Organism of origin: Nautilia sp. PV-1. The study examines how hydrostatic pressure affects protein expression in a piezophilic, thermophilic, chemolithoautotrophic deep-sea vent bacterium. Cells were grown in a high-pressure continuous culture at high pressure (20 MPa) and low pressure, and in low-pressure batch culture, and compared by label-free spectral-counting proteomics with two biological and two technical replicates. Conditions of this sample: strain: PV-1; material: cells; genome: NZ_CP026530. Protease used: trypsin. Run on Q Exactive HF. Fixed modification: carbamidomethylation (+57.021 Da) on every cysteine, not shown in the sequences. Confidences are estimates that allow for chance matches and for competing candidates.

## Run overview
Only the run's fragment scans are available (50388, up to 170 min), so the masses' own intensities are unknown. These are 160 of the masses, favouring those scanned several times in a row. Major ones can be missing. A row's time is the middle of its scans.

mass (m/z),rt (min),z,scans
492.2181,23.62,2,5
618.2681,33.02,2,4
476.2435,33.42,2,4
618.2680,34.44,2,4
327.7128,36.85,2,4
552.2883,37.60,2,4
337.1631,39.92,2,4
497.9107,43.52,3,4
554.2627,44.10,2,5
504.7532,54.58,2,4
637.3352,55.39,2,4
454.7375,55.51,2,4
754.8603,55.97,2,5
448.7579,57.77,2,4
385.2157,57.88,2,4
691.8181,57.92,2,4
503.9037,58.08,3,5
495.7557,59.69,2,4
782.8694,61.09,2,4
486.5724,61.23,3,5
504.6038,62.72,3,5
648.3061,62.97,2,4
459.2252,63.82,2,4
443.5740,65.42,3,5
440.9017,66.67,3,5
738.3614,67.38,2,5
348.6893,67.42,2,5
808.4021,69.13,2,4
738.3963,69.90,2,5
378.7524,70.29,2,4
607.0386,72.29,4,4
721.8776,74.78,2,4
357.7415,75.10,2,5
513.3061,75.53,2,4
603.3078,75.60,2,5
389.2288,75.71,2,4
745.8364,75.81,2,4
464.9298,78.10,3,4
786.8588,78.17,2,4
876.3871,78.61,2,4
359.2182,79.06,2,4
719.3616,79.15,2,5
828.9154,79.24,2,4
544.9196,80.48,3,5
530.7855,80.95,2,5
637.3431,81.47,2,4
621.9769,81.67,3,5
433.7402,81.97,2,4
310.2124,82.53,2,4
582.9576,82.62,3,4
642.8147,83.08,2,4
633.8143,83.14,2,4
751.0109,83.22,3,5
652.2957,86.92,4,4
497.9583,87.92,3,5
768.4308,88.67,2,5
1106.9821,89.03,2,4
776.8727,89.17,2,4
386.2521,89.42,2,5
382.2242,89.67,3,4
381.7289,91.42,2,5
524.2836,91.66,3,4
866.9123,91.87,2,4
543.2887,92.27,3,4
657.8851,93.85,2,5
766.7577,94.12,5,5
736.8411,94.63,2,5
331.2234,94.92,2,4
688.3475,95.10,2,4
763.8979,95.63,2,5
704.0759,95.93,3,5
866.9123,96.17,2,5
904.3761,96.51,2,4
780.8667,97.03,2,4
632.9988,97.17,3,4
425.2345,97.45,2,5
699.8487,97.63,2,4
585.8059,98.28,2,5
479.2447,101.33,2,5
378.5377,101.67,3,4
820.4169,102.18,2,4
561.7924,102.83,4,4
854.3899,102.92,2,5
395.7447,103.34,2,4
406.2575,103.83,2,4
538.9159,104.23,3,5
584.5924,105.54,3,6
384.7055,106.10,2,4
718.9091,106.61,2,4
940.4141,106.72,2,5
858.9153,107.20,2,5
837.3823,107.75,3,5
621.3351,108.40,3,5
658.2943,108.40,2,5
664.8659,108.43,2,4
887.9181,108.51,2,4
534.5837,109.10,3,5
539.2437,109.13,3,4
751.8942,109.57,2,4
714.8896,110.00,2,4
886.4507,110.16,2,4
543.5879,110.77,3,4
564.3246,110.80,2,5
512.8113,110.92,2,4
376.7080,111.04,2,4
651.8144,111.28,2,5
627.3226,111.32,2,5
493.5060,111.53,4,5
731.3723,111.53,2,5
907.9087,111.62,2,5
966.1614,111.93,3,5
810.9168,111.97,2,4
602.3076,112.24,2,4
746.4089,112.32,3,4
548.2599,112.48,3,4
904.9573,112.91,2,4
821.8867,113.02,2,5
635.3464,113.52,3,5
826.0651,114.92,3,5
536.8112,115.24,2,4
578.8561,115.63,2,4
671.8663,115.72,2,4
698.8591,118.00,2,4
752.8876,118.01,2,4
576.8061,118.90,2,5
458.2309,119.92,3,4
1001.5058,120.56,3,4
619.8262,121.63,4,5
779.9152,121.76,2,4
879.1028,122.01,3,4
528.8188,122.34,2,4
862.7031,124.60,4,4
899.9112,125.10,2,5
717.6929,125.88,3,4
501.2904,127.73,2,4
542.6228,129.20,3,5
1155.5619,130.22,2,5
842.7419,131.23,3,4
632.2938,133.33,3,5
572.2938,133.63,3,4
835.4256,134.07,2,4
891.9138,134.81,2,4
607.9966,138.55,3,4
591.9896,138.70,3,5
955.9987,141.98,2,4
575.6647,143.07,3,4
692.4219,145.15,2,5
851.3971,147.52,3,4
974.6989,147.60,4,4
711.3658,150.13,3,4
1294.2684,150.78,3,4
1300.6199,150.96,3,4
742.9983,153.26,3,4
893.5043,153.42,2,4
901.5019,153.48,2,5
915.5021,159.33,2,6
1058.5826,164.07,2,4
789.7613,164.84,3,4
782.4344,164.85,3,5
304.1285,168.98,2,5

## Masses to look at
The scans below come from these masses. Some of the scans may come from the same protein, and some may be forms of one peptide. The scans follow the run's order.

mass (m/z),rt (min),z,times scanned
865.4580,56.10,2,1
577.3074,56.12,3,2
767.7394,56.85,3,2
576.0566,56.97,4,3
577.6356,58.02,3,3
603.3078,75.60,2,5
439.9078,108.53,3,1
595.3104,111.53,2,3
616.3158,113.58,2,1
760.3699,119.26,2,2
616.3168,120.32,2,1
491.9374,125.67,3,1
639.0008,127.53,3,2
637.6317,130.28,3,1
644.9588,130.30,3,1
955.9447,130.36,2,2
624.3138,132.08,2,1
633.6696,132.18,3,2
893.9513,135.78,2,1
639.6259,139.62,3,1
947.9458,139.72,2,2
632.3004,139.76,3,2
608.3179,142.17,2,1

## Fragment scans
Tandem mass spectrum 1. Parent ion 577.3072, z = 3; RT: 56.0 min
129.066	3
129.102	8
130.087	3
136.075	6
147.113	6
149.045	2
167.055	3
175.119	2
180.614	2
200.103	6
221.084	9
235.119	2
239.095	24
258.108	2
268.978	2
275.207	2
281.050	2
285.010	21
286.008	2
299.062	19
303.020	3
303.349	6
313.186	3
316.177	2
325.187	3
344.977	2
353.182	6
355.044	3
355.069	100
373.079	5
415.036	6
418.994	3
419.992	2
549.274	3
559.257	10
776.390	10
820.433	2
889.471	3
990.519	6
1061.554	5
Peptide call: EQIAQVATISANNDKK, 90%
From: Chaperonin GroEL (groEL, B9L698, Nautilia profundicola)
Identified fragments: 776.390 -> y7; 129.102 -> y1-H2O; 990.519 -> y9; 147.113 -> y1; 353.182 -> b3-H2O; 1061.554 -> y10; 889.471 -> y8; 130.087 -> y1-NH3; 258.108 -> b2; 275.207 -> y2

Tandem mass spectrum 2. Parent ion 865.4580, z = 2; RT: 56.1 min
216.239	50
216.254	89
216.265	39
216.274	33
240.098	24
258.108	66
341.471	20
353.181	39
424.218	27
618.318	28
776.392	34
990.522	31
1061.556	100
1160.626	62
The same neutral mass as scan 1, in a different charge state and at about the same time. Recurring here: that scan's b2, y7, y9 and y10.
Peptide call: EQIAQVATISANNDKK, 90%
From: Chaperonin GroEL (groEL, B9L698, Nautilia profundicola)
Identified fragments: 1061.556 -> y10; 258.108 -> b2; 1160.626 -> y11; 353.181 -> b3-H2O; 776.392 -> y7; 990.522 -> y9; 618.318 -> y5; 424.218 -> b4-H2O; 240.098 -> b2-H2O

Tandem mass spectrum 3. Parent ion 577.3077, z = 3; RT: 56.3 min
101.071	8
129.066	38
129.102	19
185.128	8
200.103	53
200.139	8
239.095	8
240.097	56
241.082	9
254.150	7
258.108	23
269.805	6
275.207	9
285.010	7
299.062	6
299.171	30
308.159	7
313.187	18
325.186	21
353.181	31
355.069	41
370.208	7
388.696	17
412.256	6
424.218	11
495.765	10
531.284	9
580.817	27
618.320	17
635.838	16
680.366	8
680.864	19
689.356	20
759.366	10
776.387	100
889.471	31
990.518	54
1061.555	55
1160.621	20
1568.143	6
The same neutral mass as scan 2, in a different charge state and at about the same time. Shared peaks include that scan's b2, y5, y7, y9, y10 and y11.
Peptide call: EQIAQVATISANNDKK, 99%
From: Chaperonin GroEL (groEL, B9L698, Nautilia profundicola)
Identified fragments: 776.387 -> y7; 240.097 -> b2-H2O; 1061.555 -> y10; 990.518 -> y9; 200.103 -> int. AQ; 889.471 -> y8; 353.181 -> b3-H2O; 299.171 -> int. AQV; 580.817 -> y11++; 258.108 -> b2; 689.356 -> y6; 1160.621 -> y11; 129.102 -> y1-H2O; 313.187 -> int. QIA; 618.320 -> y5; 388.696 -> y7++; 635.838 -> y12-H2O++; 424.218 -> b4-H2O; 759.366 -> y7-NH3; 495.765 -> y9++; 531.284 -> y10++; 275.207 -> y2; 241.082 -> b2-NH3; 101.071 -> immonium Q; 680.366 -> y13++; 185.128 -> int. IA; 370.208 -> int. AQVA; 412.256 -> int. IAQV

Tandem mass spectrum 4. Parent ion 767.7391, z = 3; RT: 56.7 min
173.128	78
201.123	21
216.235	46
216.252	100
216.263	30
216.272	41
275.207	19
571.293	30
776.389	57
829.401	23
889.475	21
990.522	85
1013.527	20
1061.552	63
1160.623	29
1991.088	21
Compared with scan 2, this peptide measures about 571.29 Da heavier. Shared peaks include that scan's y7, y9, y10 and y11. Shifted by that mass: scan 2's b2 to 829.401 (b7 here).
Peptide call: TVENKEQIAQVATISANNDKK, 90%
From: Chaperonin GroEL (groEL, B9L698, Nautilia profundicola)
Identified fragments: 990.522 -> y9; 173.128 -> a2; 1061.552 -> y10; 776.389 -> y7; 571.293 -> b10++; 1160.623 -> y11; 829.401 -> b7; 889.475 -> y8; 201.123 -> b2; 1013.527 -> b9; 275.207 -> y2

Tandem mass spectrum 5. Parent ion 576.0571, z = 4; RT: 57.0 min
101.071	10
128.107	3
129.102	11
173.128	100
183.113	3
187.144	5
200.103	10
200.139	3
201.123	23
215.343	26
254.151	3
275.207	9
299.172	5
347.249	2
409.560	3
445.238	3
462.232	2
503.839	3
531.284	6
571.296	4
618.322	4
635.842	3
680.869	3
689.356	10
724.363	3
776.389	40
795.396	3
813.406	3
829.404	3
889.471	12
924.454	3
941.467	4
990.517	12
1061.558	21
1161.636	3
Same neutral mass as scan 4, in a different charge state and at about the same time. Recurring here: scan 4's b2, b7, b10++, y2, y7, y8, y9 and y10.
Peptide call: TVENKEQIAQVATISANNDKK, 99%
From: Chaperonin GroEL (groEL, B9L698, Nautilia profundicola)
Identified fragments: 173.128 -> a2; 776.389 -> y7; 201.123 -> b2; 1061.558 -> y10; 889.471 -> y8; 990.517 -> y9; 129.102 -> y1-H2O; 200.103 -> int. AQ; 689.356 -> y6; 101.071 -> immonium Q; 275.207 -> y2; 531.284 -> y10++; 299.172 -> int. AQV; 571.296 -> b10++; 618.322 -> y5; 635.842 -> y12-H2O++; 183.113 -> b2-H2O; 445.238 -> y8++; 829.404 -> b7

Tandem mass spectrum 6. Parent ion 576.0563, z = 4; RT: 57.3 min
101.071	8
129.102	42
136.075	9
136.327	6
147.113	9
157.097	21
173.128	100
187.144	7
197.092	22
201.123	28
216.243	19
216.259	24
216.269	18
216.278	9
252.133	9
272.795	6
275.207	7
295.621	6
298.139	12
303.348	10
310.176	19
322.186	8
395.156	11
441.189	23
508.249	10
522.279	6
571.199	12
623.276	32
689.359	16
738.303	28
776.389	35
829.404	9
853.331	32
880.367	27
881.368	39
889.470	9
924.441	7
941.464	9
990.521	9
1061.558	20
Same neutral mass as scan 4, in a different charge state. The peaks in common include scan 4's b2, b7, y2, y7, y8, y9 and y10.
Peptide call: TVENKEQIAQVATISANNDKK, 90%
From: Chaperonin GroEL (groEL, B9L698, Nautilia profundicola)
Identified fragments: 173.128 -> a2; 129.102 -> y1-H2O; 776.389 -> y7; 201.123 -> b2; 1061.558 -> y10; 689.359 -> y6; 829.404 -> b7; 990.521 -> y9; 889.470 -> y8; 147.113 -> y1; 101.071 -> immonium Q; 275.207 -> y2; 522.279 -> y10-H2O++

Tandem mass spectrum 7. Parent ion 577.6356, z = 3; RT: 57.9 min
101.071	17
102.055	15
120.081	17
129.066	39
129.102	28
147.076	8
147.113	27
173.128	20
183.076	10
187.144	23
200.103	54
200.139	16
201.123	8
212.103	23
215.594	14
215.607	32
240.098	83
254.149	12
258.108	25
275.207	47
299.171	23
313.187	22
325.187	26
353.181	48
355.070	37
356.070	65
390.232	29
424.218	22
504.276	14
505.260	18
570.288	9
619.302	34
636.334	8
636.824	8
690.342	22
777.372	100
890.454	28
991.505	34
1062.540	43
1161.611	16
Compared with scan 2, this peptide measures about 0.98 Da heavier. Shared peaks include scan 2's b2. Moved by the same mass: that scan's y5 to 619.302, y7 to 777.372, y9 to 991.505, y10 to 1062.540, y11 to 1161.611.
Peptide call: EQIAQVATISANN[Deamidated]DKK, 65%; or EQIAQVATISAN[Deamidated]NDKK, 35%
From: Chaperonin GroEL (groEL, B9L698, Nautilia profundicola)
Identified fragments (first sequence): 777.372 -> y7; 240.098 -> b2-H2O; 200.103 -> int. AQ; 353.181 -> b3-H2O; 275.207 -> y2; 1062.540 -> y10; 619.302 -> y5; 991.505 -> y9; 390.232 -> y3; 129.102 -> y1-H2O; 890.454 -> y8; 147.113 -> y1; 258.108 -> b2; 299.171 -> int. AQV; 690.342 -> y6; 424.218 -> b4-H2O; 313.187 -> int. QIA; 173.128 -> int. IS-CO; 505.260 -> y4; 101.071 -> immonium Q; 1161.611 -> y11; 102.055 -> a1; 570.288 -> b5; 201.123 -> int. IS; 636.824 -> y12-NH3++; 636.334 -> y12-H2O++

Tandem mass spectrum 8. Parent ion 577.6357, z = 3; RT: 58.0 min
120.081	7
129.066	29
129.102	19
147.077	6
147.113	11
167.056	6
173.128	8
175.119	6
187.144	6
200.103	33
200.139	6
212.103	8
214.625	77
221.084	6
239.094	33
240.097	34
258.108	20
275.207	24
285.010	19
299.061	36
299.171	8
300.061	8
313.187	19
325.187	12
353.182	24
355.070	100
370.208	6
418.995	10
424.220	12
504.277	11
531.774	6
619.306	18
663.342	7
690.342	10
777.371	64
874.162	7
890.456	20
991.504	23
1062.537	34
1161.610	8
Compared with scan 2, the neutral mass is about 0.98 Da heavier. The peaks in common include scan 2's b2. Shifted by that mass: scan 2's y5 to 619.306, y7 to 777.371, y9 to 991.504, y10 to 1062.537, y11 to 1161.610.
Peptide call: EQIAQVATISAN[Deamidated]NDKK, 95%
From: Chaperonin GroEL (groEL, B9L698, Nautilia profundicola)
Identified fragments: 777.371 -> y7; 240.097 -> b2-H2O; 1062.537 -> y10; 353.182 -> b3-H2O; 275.207 -> y2; 991.504 -> y9; 890.456 -> y8; 258.108 -> b2; 313.187 -> int. QIA; 129.102 -> y1-H2O; 619.306 -> y5; 424.220 -> b4-H2O; 504.277 -> y4; 147.113 -> y1; 690.342 -> y6; 299.171 -> int. AQV; 1161.610 -> y11; 531.774 -> y10++; 370.208 -> int. AQVA

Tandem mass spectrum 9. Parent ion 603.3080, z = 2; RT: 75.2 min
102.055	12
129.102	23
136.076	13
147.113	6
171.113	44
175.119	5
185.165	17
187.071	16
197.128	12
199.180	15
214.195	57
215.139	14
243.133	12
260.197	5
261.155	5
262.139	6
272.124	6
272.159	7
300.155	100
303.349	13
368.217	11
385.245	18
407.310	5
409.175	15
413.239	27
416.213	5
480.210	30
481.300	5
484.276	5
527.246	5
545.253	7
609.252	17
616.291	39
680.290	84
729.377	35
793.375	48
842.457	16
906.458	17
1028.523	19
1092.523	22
Peptide call: IGELIAEAM[Oxidation]DK, 99%
From: Chaperonin GroEL (groEL, B9L698, Nautilia profundicola)
Identified fragments: 300.155 -> b3; 680.290 -> y6; 793.375 -> y7; 171.113 -> b2; 616.291 -> y6-CH4SO; 729.377 -> y7-CH4SO; 480.210 -> y4; 413.239 -> b4; 129.102 -> y1-H2O; 1092.523 -> y10; 1028.523 -> y10-CH4SO; 385.245 -> a4; 906.458 -> y8; 609.252 -> y5; 842.457 -> y8-CH4SO; 187.071 -> int. GE; 409.175 -> y3; 215.139 -> int. EL-CO; 102.055 -> immonium E; 243.133 -> int. EL; 272.159 -> a3; 545.253 -> y5-CH4SO; 272.124 -> int. AEA; 147.113 -> y1; 262.139 -> y2; 416.213 -> y4-CH4SO

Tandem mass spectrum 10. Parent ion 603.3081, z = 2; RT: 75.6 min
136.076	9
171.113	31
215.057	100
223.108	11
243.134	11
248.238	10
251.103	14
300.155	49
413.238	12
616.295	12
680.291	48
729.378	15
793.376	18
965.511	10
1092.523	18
The same precursor as scan 9 and at about the same time. The peaks in common include that scan's b2, b3, b4, y6, y7 and y10.
Peptide call: IGELIAEAM[Oxidation]DK, 99%
From: Chaperonin GroEL (groEL, B9L698, Nautilia profundicola)
Identified fragments: 300.155 -> b3; 680.291 -> y6; 171.113 -> b2; 1092.523 -> y10; 793.376 -> y7; 729.378 -> y7-CH4SO; 616.295 -> y6-CH4SO; 413.238 -> b4; 243.134 -> int. EL

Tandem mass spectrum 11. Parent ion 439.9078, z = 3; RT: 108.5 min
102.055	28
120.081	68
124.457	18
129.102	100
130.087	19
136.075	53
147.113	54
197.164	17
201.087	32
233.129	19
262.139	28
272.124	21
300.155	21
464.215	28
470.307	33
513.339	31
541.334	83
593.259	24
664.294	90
Peptide call: KIGELIAEAMDK, 99%
From: Chaperonin GroEL (groEL, B9L698, Nautilia profundicola)
Identified fragments: 129.102 -> y1-H2O; 664.294 -> y6; 541.334 -> b5; 147.113 -> y1; 201.087 -> int. AE; 513.339 -> a5; 102.055 -> immonium E; 464.215 -> y4; 262.139 -> y2; 593.259 -> y5; 272.124 -> int. AEA; 300.155 -> int. IGE; 130.087 -> y1-NH3

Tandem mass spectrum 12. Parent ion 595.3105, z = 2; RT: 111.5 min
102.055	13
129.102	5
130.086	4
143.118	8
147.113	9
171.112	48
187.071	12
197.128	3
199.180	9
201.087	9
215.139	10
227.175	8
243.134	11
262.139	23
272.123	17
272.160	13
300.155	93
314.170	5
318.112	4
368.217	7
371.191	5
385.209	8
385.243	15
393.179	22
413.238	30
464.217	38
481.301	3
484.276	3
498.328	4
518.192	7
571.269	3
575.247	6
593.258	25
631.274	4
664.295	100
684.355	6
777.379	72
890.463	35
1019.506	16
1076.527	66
Compared with scan 9, the neutral mass is about 15.99 Da lighter. The peaks in common include scan 9's b2, b3, b4, y1 and y2. Shifted by that mass: that scan's y3 to 393.179, y4 to 464.217, y5 to 593.258, y6 to 664.295, y7 to 777.379.
Peptide call: IGELIAEAMDK, 99%
From: Chaperonin GroEL (groEL, B9L698, Nautilia profundicola)
Identified fragments: 664.295 -> y6; 300.155 -> b3; 777.379 -> y7; 1076.527 -> y10; 171.112 -> b2; 464.217 -> y4; 890.463 -> y8; 413.238 -> b4; 593.258 -> y5; 262.139 -> y2; 393.179 -> y3; 272.123 -> int. AEA; 1019.506 -> y9; 385.243 -> a4; 272.160 -> a3; 102.055 -> immonium E; 187.071 -> int. GE; 243.134 -> int. EL; 215.139 -> int. EL-CO; 199.180 -> int. LI-CO; 147.113 -> y1; 201.087 -> int. AE; 143.118 -> a2; 385.209 -> int. IAEA; 227.175 -> int. LI; 575.247 -> y5-H2O; 129.102 -> y1-H2O; 314.170 -> int. IAE; 318.112 -> int. AMD; 130.086 -> y1-NH3

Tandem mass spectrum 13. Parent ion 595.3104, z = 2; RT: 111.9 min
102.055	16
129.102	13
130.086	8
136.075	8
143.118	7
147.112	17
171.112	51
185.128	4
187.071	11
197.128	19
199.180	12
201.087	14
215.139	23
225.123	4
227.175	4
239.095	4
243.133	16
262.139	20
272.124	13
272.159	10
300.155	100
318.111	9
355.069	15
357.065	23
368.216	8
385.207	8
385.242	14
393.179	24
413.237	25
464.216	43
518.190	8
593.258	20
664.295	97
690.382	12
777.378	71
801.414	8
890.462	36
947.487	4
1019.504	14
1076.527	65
Same precursor as scan 12 and at about the same time. Shared peaks include that scan's y3, y4, y5, y6, y7, y8, y9 and y10.
Peptide call: IGELIAEAMDK, 99%
From: Chaperonin GroEL (groEL, B9L698, Nautilia profundicola)
Identified fragments: 300.155 -> b3; 664.295 -> y6; 777.378 -> y7; 1076.527 -> y10; 171.112 -> b2; 464.216 -> y4; 890.462 -> y8; 413.237 -> b4; 393.179 -> y3; 215.139 -> int. EL-CO; 262.139 -> y2; 593.258 -> y5; 147.112 -> y1; 243.133 -> int. EL; 102.055 -> immonium E; 1019.504 -> y9; 201.087 -> int. AE; 385.242 -> a4; 272.124 -> int. AEA; 129.102 -> y1-H2O; 199.180 -> int. LI-CO; 187.071 -> int. GE; 272.159 -> a3; 318.111 -> int. AMD; 130.086 -> y1-NH3; 385.207 -> int. IAEA; 143.118 -> a2; 227.175 -> int. LI; 185.128 -> int. IA; 225.123 -> int. EL-H2O

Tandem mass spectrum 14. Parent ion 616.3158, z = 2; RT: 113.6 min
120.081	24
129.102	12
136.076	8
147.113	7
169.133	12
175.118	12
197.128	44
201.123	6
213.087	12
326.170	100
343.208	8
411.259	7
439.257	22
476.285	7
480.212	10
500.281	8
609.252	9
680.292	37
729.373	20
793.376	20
Relative to scan 10, this peptide measures about 26.02 Da heavier. Recurring here: scan 10's y6 and y7. Moved by the same mass: that scan's b2 to 197.128, b3 to 326.170, b4 to 439.257.
Peptide call: [Delta:H(2)C(2)]-IGELIAEAM[Oxidation]DK, 90%
From: Chaperonin GroEL (groEL, B9L698, Nautilia profundicola)
Identified fragments: 326.170 -> b3; 197.128 -> b2; 680.292 -> y6; 439.257 -> b4; 729.373 -> y7-CH4SO; 793.376 -> y7; 129.102 -> y1-H2O; 169.133 -> a2; 480.212 -> y4; 609.252 -> y5; 411.259 -> a4; 147.113 -> y1

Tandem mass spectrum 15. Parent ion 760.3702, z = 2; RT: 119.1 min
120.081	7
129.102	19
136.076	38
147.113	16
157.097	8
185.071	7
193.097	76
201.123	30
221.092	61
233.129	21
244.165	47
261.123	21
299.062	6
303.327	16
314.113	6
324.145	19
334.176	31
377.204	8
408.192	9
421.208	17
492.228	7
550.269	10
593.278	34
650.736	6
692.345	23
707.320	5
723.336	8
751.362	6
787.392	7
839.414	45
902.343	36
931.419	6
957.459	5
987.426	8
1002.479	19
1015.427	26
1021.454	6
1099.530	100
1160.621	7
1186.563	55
Peptide call: GYLSPYFVTDTEK, 99%
From: Chaperonin GroEL (groEL, B9L698, Nautilia profundicola)
Identified fragments: 1099.530 -> y9; 193.097 -> a2; 221.092 -> b2; 1186.563 -> y10; 839.414 -> y7; 136.076 -> immonium Y; 593.278 -> y5; 334.176 -> b3; 201.123 -> int. LS; 692.345 -> y6; 233.129 -> int. PY-CO; 261.123 -> int. PY; 129.102 -> y1-H2O; 1002.479 -> y8; 421.208 -> b4; 147.113 -> y1; 550.269 -> y9++; 408.192 -> int. PYF; 377.204 -> y3; 723.336 -> int. PYFVTD; 120.081 -> immonium F; 492.228 -> y4; 751.362 -> p-H2O++

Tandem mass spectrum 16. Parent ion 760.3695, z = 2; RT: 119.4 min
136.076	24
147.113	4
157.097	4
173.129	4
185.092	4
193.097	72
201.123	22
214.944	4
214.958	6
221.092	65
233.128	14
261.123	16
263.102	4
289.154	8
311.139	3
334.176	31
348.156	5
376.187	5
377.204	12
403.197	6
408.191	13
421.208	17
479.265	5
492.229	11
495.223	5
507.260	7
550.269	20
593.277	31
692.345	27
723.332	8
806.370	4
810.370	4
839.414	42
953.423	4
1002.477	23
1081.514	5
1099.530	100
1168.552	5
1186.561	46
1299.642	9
Same precursor as scan 15 and at about the same time. Recurring here: scan 15's y4, y5, y6, y7, y8, y9, y9++ and y10.
Peptide call: GYLSPYFVTDTEK, 99%
From: Chaperonin GroEL (groEL, B9L698, Nautilia profundicola)
Identified fragments: 1099.530 -> y9; 193.097 -> a2; 221.092 -> b2; 1186.561 -> y10; 839.414 -> y7; 334.176 -> b3; 593.277 -> y5; 692.345 -> y6; 136.076 -> immonium Y; 1002.477 -> y8; 201.123 -> int. LS; 550.269 -> y9++; 421.208 -> b4; 261.123 -> int. PY; 233.128 -> int. PY-CO; 408.191 -> int. PYF; 377.204 -> y3; 492.229 -> y4; 1299.642 -> y11; 723.332 -> int. PYFVTD; 507.260 -> int. PYFV; 403.197 -> b4-H2O; 495.223 -> int. SPYF; 348.156 -> int. SPY; 1081.514 -> y9-H2O; 1168.552 -> y10-H2O; 147.113 -> y1; 157.097 -> int. SP-CO; 173.129 -> int. LS-CO; 185.092 -> int. SP; 311.139 -> int. YF

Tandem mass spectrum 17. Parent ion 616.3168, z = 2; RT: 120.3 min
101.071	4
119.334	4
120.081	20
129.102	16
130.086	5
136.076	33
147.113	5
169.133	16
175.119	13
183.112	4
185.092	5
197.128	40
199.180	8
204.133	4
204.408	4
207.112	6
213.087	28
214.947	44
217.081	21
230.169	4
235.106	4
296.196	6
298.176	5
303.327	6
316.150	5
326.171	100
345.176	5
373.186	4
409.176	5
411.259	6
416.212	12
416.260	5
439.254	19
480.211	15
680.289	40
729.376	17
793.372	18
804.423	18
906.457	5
Same precursor as scan 14, but 7 min later. Shared peaks include scan 14's b2, b3, b4, y1, y4, y6 and y7.
Peptide call: [Delta:H(2)C(2)]-IGELIAEAM[Oxidation]DK, 90%
From: Chaperonin GroEL (groEL, B9L698, Nautilia profundicola)
Identified fragments: 326.171 -> b3; 197.128 -> b2; 680.289 -> y6; 439.254 -> b4; 793.372 -> y7; 729.376 -> y7-CH4SO; 129.102 -> y1-H2O; 169.133 -> a2; 480.211 -> y4; 416.212 -> y4-CH4SO; 411.259 -> a4; 147.113 -> y1; 906.457 -> y8; 345.176 -> y3-CH4SO; 130.086 -> y1-NH3; 409.176 -> y3; 298.176 -> a3

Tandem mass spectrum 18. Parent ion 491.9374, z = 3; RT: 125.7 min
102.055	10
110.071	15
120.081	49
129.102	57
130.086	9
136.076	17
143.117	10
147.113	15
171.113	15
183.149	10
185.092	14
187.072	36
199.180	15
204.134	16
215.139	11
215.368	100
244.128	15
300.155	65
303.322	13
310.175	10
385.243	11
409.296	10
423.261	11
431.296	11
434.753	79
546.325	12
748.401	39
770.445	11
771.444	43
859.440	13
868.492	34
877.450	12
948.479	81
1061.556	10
Relative to scan 12, this peptide measures about 284.18 Da heavier. The peaks in common include scan 12's b2, b3 and y1. Moved by the same mass: that scan's y2 to 546.325 (y5 here), y4 to 748.401 (y7 here), y5 to 877.450 (y8 here), y6 to 948.479 (y9 here), y7 to 1061.556 (y10 here).
Peptide call: IGELIAEAMDKVGK, 99%
From: Chaperonin GroEL (groEL, B9L698, Nautilia profundicola)
Identified fragments: 948.479 -> y9; 300.155 -> b3; 129.102 -> y1-H2O; 748.401 -> y7; 204.134 -> y2; 147.113 -> y1; 171.113 -> b2; 859.440 -> y8-H2O; 877.450 -> y8; 546.325 -> y5; 431.296 -> y4; 102.055 -> immonium E; 1061.556 -> y10; 143.117 -> a2; 130.086 -> y1-NH3

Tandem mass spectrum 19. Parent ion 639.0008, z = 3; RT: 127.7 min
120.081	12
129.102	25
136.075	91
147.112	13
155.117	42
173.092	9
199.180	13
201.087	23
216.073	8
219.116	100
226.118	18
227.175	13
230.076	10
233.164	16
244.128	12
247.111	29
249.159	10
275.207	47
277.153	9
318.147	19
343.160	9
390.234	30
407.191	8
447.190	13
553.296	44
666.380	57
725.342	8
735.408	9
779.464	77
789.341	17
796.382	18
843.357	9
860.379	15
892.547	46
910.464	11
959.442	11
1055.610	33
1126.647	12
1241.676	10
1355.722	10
Peptide call: M[Oxidation]VAELNDAYILLYDKK, 99%
From: Chaperonin GroEL (groEL, B9L698, Nautilia profundicola)
Identified fragments: 219.116 -> a2; 136.075 -> immonium Y; 779.464 -> y6; 666.380 -> y5; 275.207 -> y2; 892.547 -> y7; 553.296 -> y4; 1055.610 -> y8; 390.234 -> y3; 247.111 -> b2; 129.102 -> y1-H2O; 201.087 -> int. AE; 318.147 -> b3; 796.382 -> b8-CH4SO; 789.341 -> b7; 860.379 -> b8; 227.175 -> int. IL; 447.190 -> b4; 147.112 -> y1; 199.180 -> int. IL-CO; 1126.647 -> y9; 244.128 -> int. DK; 959.442 -> b9-CH4SO; 1355.722 -> y11; 230.076 -> int. ND; 1241.676 -> y10; 173.092 -> int. AE-CO; 277.153 -> y4++; 843.357 -> b8-NH3; 343.160 -> int. LND; 725.342 -> b7-CH4SO; 407.191 -> int. YDK

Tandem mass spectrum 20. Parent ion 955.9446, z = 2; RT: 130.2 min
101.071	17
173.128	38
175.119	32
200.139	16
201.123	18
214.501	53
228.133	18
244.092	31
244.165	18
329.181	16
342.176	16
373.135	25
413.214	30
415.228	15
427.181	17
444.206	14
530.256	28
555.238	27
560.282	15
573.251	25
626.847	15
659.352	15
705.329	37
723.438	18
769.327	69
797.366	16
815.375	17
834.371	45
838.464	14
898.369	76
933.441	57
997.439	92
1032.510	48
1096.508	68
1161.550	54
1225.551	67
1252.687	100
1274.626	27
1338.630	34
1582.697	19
Peptide call: SLQDELEVVEGM[Oxidation]QFDR, 99%
From: Chaperonin GroEL (groEL, B9L698, Nautilia profundicola)
Identified fragments: 997.439 -> y8; 898.369 -> y7; 769.327 -> y6; 1096.508 -> y9; 1225.551 -> y10; 933.441 -> y8-CH4SO; 1161.550 -> y10-CH4SO; 1032.510 -> y9-CH4SO; 834.371 -> y7-CH4SO; 173.128 -> a2; 705.329 -> y6-CH4SO; 1338.630 -> y11; 175.119 -> y1; 244.092 -> int. QD; 555.238 -> b5-H2O; 1274.626 -> y11-CH4SO; 373.135 -> int. QDE; 573.251 -> b5; 1582.697 -> y13; 201.123 -> b2; 427.181 -> b4-NH3; 101.071 -> immonium Q; 815.375 -> b7; 329.181 -> b3; 797.366 -> b7-H2O; 444.206 -> b4

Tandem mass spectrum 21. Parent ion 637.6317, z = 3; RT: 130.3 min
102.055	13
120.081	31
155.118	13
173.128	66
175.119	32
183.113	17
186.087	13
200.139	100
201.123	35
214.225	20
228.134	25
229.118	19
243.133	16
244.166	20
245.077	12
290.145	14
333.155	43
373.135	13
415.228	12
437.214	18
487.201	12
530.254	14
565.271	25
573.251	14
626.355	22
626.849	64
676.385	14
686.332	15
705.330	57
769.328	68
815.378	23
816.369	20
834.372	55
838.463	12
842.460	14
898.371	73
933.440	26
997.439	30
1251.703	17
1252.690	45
The same neutral mass as scan 20, in a different charge state and at about the same time. Recurring here: that scan's b2, b5, b7, y1, y6, y7 and y8.
Peptide call: SLQDELEVVEGM[Oxidation]QFDR, 99%
From: Chaperonin GroEL (groEL, B9L698, Nautilia profundicola)
Identified fragments: 898.371 -> y7; 769.328 -> y6; 173.128 -> a2; 705.330 -> y6-CH4SO; 834.372 -> y7-CH4SO; 201.123 -> b2; 175.119 -> y1; 120.081 -> immonium F; 997.439 -> y8; 933.440 -> y8-CH4SO; 565.271 -> y4; 815.378 -> b7; 437.214 -> y3; 183.113 -> b2-H2O; 686.332 -> b6; 290.145 -> y2; 573.251 -> b5; 102.055 -> immonium E; 373.135 -> int. QDE; 487.201 -> int. DELE

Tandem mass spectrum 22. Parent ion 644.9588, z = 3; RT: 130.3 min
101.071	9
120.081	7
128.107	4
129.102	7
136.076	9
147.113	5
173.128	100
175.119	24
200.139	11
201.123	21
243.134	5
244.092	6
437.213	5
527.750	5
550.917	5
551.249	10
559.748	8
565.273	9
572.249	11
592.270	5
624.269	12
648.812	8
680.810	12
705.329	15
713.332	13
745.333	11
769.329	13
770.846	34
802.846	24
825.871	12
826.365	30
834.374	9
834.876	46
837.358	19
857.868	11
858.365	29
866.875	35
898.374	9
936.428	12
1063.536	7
Relative to scan 20, this peptide measures about 21.98 Da heavier. Shared peaks include that scan's b2, y1, y6 and y7. Shifted by that mass: that scan's b7 to 837.358.
Peptide call: SLQDELEVVEGM[Oxidation]QFDR with a sodium ion in place of a proton (+21.982 Da); the site is not settled, 90%
From: Chaperonin GroEL (groEL, B9L698, Nautilia profundicola)
Identified fragments: 173.128 -> a2; 834.876 -> y14-CH4SO++; 866.875 -> y14++; 770.846 -> y13-CH4SO++; 858.365 -> y14-NH3++; 802.846 -> y13++; 175.119 -> y1; 201.123 -> b2; 837.358 -> b7; 705.329 -> y6-CH4SO; 769.329 -> y6; 713.332 -> y12-CH4SO++; 680.810 -> y11++; 624.269 -> y10++; 936.428 -> b8; 857.868 -> y14-H2O++; 745.333 -> y12++; 898.374 -> y7; 834.374 -> y7-CH4SO; 101.071 -> immonium Q; 565.273 -> y4; 648.812 -> y11-CH4SO++; 120.081 -> immonium F; 244.092 -> int. QD; 437.213 -> y3; 592.270 -> y10-CH4SO++; 243.134 -> int. EL

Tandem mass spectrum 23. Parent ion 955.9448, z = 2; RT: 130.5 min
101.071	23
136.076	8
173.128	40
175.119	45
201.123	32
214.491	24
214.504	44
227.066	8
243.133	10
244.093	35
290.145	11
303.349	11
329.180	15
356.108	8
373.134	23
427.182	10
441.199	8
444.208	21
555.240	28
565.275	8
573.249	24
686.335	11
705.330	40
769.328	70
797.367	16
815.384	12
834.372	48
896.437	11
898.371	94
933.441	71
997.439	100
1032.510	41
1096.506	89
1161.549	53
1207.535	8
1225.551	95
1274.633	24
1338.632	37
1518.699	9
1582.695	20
The same precursor as scan 20 and at about the same time. Shared peaks include that scan's y1, y6, y7, y8, y9, y10, y11 and y13.
Peptide call: SLQDELEVVEGM[Oxidation]QFDR, 99%
From: Chaperonin GroEL (groEL, B9L698, Nautilia profundicola)
Identified fragments: 997.439 -> y8; 1225.551 -> y10; 898.371 -> y7; 1096.506 -> y9; 933.441 -> y8-CH4SO; 769.328 -> y6; 1161.549 -> y10-CH4SO; 834.372 -> y7-CH4SO; 175.119 -> y1; 1032.510 -> y9-CH4SO; 173.128 -> a2; 705.330 -> y6-CH4SO; 1338.632 -> y11; 244.093 -> int. QD; 201.123 -> b2; 555.240 -> b5-H2O; 573.249 -> b5; 1274.633 -> y11-CH4SO; 101.071 -> immonium Q; 373.134 -> int. QDE; 444.208 -> b4; 1582.695 -> y13; 797.367 -> b7-H2O; 329.180 -> b3; 815.384 -> b7; 896.437 -> b8-H2O; 290.145 -> y2; 686.335 -> b6; 243.133 -> int. EL; 427.182 -> b4-NH3; 1518.699 -> y13-CH4SO; 1207.535 -> y10-H2O; 565.275 -> y4

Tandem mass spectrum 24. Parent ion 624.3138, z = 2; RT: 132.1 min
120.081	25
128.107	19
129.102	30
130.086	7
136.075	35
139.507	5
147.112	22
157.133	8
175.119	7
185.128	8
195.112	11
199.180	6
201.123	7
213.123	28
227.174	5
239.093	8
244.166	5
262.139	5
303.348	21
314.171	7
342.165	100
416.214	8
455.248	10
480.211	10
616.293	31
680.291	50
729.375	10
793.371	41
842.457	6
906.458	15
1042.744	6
Compared with scan 10, the neutral mass is about 42.01 Da heavier. Recurring here: that scan's y6 and y7. Moved by the same mass: scan 10's b2 to 213.123, b3 to 342.165, b4 to 455.248.
Peptide call: [Acetyl]-IGELIAEAM[Oxidation]DK, 85%
From: Chaperonin GroEL (groEL, B9L698, Nautilia profundicola)
Identified fragments: 342.165 -> b3; 680.291 -> y6; 793.371 -> y7; 616.293 -> y6-CH4SO; 129.102 -> y1-H2O; 213.123 -> b2; 147.112 -> y1; 128.107 -> a1; 906.458 -> y8; 195.112 -> b2-H2O; 455.248 -> b4; 480.211 -> y4; 729.375 -> y7-CH4SO; 416.214 -> y4-CH4SO; 185.128 -> a2; 130.086 -> y1-NH3; 314.171 -> a3; 199.180 -> int. LI-CO; 842.457 -> y8-CH4SO; 262.139 -> y2; 227.174 -> int. LI

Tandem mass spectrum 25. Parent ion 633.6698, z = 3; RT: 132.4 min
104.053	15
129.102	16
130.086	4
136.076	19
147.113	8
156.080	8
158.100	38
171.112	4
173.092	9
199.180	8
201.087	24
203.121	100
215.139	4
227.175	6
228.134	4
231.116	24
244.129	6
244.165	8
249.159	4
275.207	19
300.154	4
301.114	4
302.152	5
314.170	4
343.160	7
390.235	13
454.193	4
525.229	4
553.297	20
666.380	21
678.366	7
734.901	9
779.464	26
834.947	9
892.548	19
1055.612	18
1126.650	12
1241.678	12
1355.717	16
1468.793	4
Against scan 19, this peptide measures about 15.99 Da lighter. Shared peaks include scan 19's y4, y5, y6, y7, y8, y9, y10 and y11. Shifted by that mass: that scan's b2 to 231.116, b3 to 302.152.
Peptide call: MVAELNDAYILLYDKK, 99%
From: Chaperonin GroEL (groEL, B9L698, Nautilia profundicola)
Identified fragments: 203.121 -> a2; 779.464 -> y6; 231.116 -> b2; 201.087 -> int. AE; 666.380 -> y5; 553.297 -> y4; 892.548 -> y7; 275.207 -> y2; 136.076 -> immonium Y; 1055.612 -> y8; 129.102 -> y1-H2O; 1355.717 -> y11; 104.053 -> immonium M; 390.235 -> y3; 1126.650 -> y9; 1241.678 -> y10; 173.092 -> int. AE-CO; 834.947 -> y14++; 734.901 -> y12++; 147.113 -> y1; 199.180 -> int. IL-CO; 343.160 -> int. LND; 678.366 -> y11++; 227.175 -> int. IL; 244.129 -> int. DK; 302.152 -> b3; 314.170 -> int. AEL; 301.114 -> int. NDA; 300.154 -> int. VAE; 1468.793 -> y12; 171.112 -> int. VA; 130.086 -> y1-NH3; 228.134 -> int. LN

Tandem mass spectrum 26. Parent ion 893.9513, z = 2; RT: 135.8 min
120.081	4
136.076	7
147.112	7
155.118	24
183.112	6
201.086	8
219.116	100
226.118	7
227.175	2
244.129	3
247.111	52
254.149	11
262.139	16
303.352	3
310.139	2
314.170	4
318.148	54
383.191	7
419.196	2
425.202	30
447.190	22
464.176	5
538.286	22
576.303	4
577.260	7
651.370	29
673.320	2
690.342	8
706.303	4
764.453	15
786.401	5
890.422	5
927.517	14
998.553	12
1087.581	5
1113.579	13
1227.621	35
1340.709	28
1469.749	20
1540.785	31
Against scan 19, this peptide measures about 128.09 Da lighter. Recurring here: scan 19's b2, b3, b4 and y1. Shifted by that mass: that scan's y3 to 262.139 (y2 here), y4 to 425.202 (y3 here), y5 to 538.286 (y4 here), y6 to 651.370 (y5 here), y7 to 764.453 (y6 here).
Peptide call: M[Oxidation]VAELNDAYILLYDK, 99%
From: Chaperonin GroEL (groEL, B9L698, Nautilia profundicola)
Identified fragments: 219.116 -> a2; 318.148 -> b3; 247.111 -> b2; 1227.621 -> y10; 1540.785 -> y13; 425.202 -> y3; 651.370 -> y5; 1340.709 -> y11; 447.190 -> b4; 538.286 -> y4; 1469.749 -> y12; 262.139 -> y2; 764.453 -> y6; 927.517 -> y7; 1113.579 -> y9; 998.553 -> y8; 254.149 -> b3-CH4SO; 201.086 -> int. AE; 147.112 -> y1; 383.191 -> b4-CH4SO; 136.076 -> immonium Y; 183.112 -> b2-CH4SO; 464.176 -> int. NDAY; 314.170 -> int. AEL; 244.129 -> y2-H2O; 227.175 -> int. IL; 419.196 -> a4

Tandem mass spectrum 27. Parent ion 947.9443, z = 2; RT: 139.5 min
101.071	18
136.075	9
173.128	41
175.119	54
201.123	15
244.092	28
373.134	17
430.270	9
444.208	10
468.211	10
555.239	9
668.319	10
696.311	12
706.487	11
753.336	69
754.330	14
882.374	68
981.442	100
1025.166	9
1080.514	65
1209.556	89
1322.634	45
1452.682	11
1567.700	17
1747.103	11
Relative to scan 21, the neutral mass is about 16.00 Da lighter. Recurring here: that scan's b2 and y1. Shifted by that mass: that scan's y6 to 753.336, y7 to 882.374, y8 to 981.442.
Peptide call: SLQDELEVVEGMQFDR, 99%
From: Chaperonin GroEL (groEL, B9L698, Nautilia profundicola)
Identified fragments: 981.442 -> y8; 1209.556 -> y10; 753.336 -> y6; 882.374 -> y7; 1080.514 -> y9; 175.119 -> y1; 1322.634 -> y11; 173.128 -> a2; 244.092 -> int. QD; 101.071 -> immonium Q; 373.134 -> int. QDE; 201.123 -> b2; 696.311 -> y5; 668.319 -> b6-H2O; 444.208 -> b4; 555.239 -> b5-H2O

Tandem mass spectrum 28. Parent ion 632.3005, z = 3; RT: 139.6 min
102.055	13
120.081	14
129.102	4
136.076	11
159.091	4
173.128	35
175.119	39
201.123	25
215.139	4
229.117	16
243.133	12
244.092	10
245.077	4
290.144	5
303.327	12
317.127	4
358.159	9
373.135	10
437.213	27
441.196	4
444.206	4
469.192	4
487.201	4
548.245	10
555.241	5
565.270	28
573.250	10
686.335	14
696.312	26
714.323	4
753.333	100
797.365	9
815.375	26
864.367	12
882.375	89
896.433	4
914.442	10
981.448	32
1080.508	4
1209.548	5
Same neutral mass as scan 27, in a different charge state and at about the same time. Shared peaks include scan 27's b4, y1, y5, y6, y7, y8, y9 and y10.
Peptide call: SLQDELEVVEGMQFDR, 99%
From: Chaperonin GroEL (groEL, B9L698, Nautilia profundicola)
Identified fragments: 753.333 -> y6; 882.375 -> y7; 175.119 -> y1; 173.128 -> a2; 981.448 -> y8; 565.270 -> y4; 437.213 -> y3; 815.375 -> b7; 696.312 -> y5; 201.123 -> b2; 229.117 -> int. EV; 120.081 -> immonium F; 686.335 -> b6; 102.055 -> immonium E; 243.133 -> int. EL; 864.367 -> y7-H2O; 914.442 -> b8; 244.092 -> int. QD; 373.135 -> int. QDE; 548.245 -> y4-NH3; 573.250 -> b5; 358.159 -> int. DEL; 797.365 -> b7-H2O; 290.144 -> y2; 1209.548 -> y10; 555.241 -> b5-H2O; 317.127 -> int. GMQ; 444.206 -> b4; 215.139 -> int. EL-CO; 1080.508 -> y9; 245.077 -> int. DE; 896.433 -> b8-H2O; 487.201 -> int. DELE

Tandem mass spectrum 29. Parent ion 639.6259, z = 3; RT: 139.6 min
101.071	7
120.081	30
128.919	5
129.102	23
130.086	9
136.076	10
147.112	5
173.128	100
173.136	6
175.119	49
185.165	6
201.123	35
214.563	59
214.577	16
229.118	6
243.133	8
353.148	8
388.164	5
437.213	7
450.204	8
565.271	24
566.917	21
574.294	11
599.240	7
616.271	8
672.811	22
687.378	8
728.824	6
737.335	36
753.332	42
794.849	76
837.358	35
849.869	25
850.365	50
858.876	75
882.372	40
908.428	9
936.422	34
Against scan 22, this peptide measures about 16.00 Da lighter. Shared peaks include scan 22's b2, b7, b8, y1, y3 and y4. Moved by the same mass, divided by the ion's charge: that scan's y6 to 753.332, y7 to 882.372, y10++ to 616.271, y11++ to 672.811, y12++ to 737.335.
Peptide call: SLQDELEVVEGMQFDR and a sodium ion in place of a proton (+21.982 Da), position not fixed by the fragments, 90%
From: Chaperonin GroEL (groEL, B9L698, Nautilia profundicola)
Identified fragments: 173.128 -> a2; 794.849 -> y13++; 858.876 -> y14++; 850.365 -> y14-NH3++; 175.119 -> y1; 753.332 -> y6; 882.372 -> y7; 737.335 -> y12++; 837.358 -> b7; 201.123 -> b2; 936.422 -> b8; 120.081 -> immonium F; 849.869 -> y14-H2O++; 565.271 -> y4; 672.811 -> y11++; 908.428 -> a8; 616.271 -> y10++; 243.133 -> int. EL; 437.213 -> y3; 101.071 -> immonium Q; 728.824 -> y12-NH3++; 229.118 -> int. VE

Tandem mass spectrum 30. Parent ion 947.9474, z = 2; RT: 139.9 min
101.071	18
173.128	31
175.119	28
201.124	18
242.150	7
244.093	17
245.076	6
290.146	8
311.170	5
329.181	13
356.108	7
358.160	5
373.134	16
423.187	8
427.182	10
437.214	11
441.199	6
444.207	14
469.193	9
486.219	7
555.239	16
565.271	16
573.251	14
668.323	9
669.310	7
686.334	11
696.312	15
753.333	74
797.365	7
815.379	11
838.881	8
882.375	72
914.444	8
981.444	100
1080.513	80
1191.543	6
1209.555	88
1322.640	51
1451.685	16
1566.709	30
The same neutral mass as scan 28, at another charge and at about the same time. The peaks in common include that scan's y3, y4, y5, y6, y7, y8, y9 and y10.
Peptide call: SLQDELEVVEGMQFDR, 99%
From: Chaperonin GroEL (groEL, B9L698, Nautilia profundicola)
Identified fragments: 981.444 -> y8; 1209.555 -> y10; 1080.513 -> y9; 753.333 -> y6; 882.375 -> y7; 1322.640 -> y11; 173.128 -> a2; 1566.709 -> y13; 175.119 -> y1; 201.124 -> b2; 101.071 -> immonium Q; 244.093 -> int. QD; 565.271 -> y4; 1451.685 -> y12; 373.134 -> int. QDE; 555.239 -> b5-H2O; 696.312 -> y5; 573.251 -> b5; 444.207 -> b4; 329.181 -> b3; 686.334 -> b6; 815.379 -> b7; 437.214 -> y3; 427.182 -> b4-NH3; 668.323 -> b6-H2O; 838.881 -> y14-H2O++; 914.444 -> b8; 290.146 -> y2; 797.365 -> b7-H2O; 486.219 -> int. LQDE; 242.150 -> int. LQ; 669.310 -> b6-NH3; 1191.543 -> y10-H2O; 245.076 -> int. DE; 311.170 -> b3-H2O; 358.160 -> int. DEL

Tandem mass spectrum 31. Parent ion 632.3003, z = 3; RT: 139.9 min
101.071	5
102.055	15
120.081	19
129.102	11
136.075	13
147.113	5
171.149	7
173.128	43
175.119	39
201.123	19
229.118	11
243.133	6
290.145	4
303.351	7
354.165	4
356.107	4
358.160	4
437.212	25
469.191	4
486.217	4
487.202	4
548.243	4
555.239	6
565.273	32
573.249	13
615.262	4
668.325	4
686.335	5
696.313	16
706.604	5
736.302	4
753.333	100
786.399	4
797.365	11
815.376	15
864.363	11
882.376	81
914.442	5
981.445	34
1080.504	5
The same precursor as scan 28 and at about the same time. Shared peaks include scan 28's y2, y3, y4, y5, y6, y7, y8 and y9.
Peptide call: SLQDELEVVEGMQFDR, 99%
From: Chaperonin GroEL (groEL, B9L698, Nautilia profundicola)
Identified fragments: 753.333 -> y6; 882.376 -> y7; 173.128 -> a2; 175.119 -> y1; 981.445 -> y8; 565.273 -> y4; 437.212 -> y3; 120.081 -> immonium F; 201.123 -> b2; 696.313 -> y5; 102.055 -> immonium E; 815.376 -> b7; 573.249 -> b5; 229.118 -> int. EV; 797.365 -> b7-H2O; 864.363 -> y7-H2O; 555.239 -> b5-H2O; 243.133 -> int. EL; 686.335 -> b6; 914.442 -> b8; 101.071 -> immonium Q; 1080.504 -> y9; 486.217 -> int. LQDE; 487.202 -> int. DELE; 736.302 -> y6-NH3; 290.145 -> y2; 358.160 -> int. DEL; 548.243 -> y4-NH3; 668.325 -> b6-H2O

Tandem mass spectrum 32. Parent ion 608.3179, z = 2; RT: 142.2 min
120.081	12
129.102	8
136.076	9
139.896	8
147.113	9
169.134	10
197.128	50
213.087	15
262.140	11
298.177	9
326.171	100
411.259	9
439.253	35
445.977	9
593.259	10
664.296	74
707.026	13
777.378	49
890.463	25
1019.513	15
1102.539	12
Against scan 14, the neutral mass is about 16.00 Da lighter. Shared peaks include that scan's b2, b3, b4 and y1. Moved by the same mass: scan 14's y5 to 593.259, y6 to 664.296, y7 to 777.378.
Peptide call: [Delta:H(2)C(2)]-IGELIAEAMDK, 85%
From: Chaperonin GroEL (groEL, B9L698, Nautilia profundicola)
Identified fragments: 326.171 -> b3; 664.296 -> y6; 197.128 -> b2; 777.378 -> y7; 439.253 -> b4; 890.463 -> y8; 1019.513 -> y9; 262.140 -> y2; 593.259 -> y5; 169.134 -> a2; 411.259 -> a4; 298.177 -> a3; 147.113 -> y1; 129.102 -> y1-H2O

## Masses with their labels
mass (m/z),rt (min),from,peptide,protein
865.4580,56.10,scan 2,EQIAQVATISANNDKK,groEL
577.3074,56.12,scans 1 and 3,EQIAQVATISANNDKK,groEL
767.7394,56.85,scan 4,TVENKEQIAQVATISANNDKK,groEL
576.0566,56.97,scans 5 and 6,TVENKEQIAQVATISANNDKK,groEL
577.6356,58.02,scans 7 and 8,EQIAQVATISAN[Deamidated]NDKK,groEL
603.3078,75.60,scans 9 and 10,IGELIAEAM[Oxidation]DK,groEL
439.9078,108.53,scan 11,KIGELIAEAMDK,groEL
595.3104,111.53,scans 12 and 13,IGELIAEAMDK,groEL
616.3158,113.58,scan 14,[Delta:H(2)C(2)]-IGELIAEAM[Oxidation]DK,groEL
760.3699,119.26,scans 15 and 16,GYLSPYFVTDTEK,groEL
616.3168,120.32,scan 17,[Delta:H(2)C(2)]-IGELIAEAM[Oxidation]DK,groEL
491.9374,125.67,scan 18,IGELIAEAMDKVGK,groEL
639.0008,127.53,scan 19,M[Oxidation]VAELNDAYILLYDKK,groEL
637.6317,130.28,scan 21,SLQDELEVVEGM[Oxidation]QFDR,groEL
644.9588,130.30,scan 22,SLQDELEVVEGM[Oxidation]QFDR with a sodium ion in place of a proton (+21.982 Da) (unlocalised),groEL
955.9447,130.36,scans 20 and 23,SLQDELEVVEGM[Oxidation]QFDR,groEL
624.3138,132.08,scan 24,[Acetyl]-IGELIAEAM[Oxidation]DK,groEL
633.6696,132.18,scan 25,MVAELNDAYILLYDKK,groEL
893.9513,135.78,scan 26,M[Oxidation]VAELNDAYILLYDK,groEL
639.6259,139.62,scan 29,SLQDELEVVEGMQFDR + a sodium ion in place of a proton (+21.982 Da) (site open),groEL
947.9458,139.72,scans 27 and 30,SLQDELEVVEGMQFDR,groEL
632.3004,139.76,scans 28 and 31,SLQDELEVVEGMQFDR,groEL
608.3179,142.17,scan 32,[Delta:H(2)C(2)]-IGELIAEAMDK,groEL

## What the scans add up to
- Scans 1, 2, 3, 4, 5, 6, 7, 8, 9, 10, 11, 12, 13, 14, 15, 16, 17, 18, 19, 20, 21, 22, 23, 24, 25, 26, 27, 28, 29, 30, 31 and 32: 9 peptides of Chaperonin GroEL (groEL, B9L698, Nautilia profundicola). These scans cover residues 137-171 and 182-226 of its 545 residues.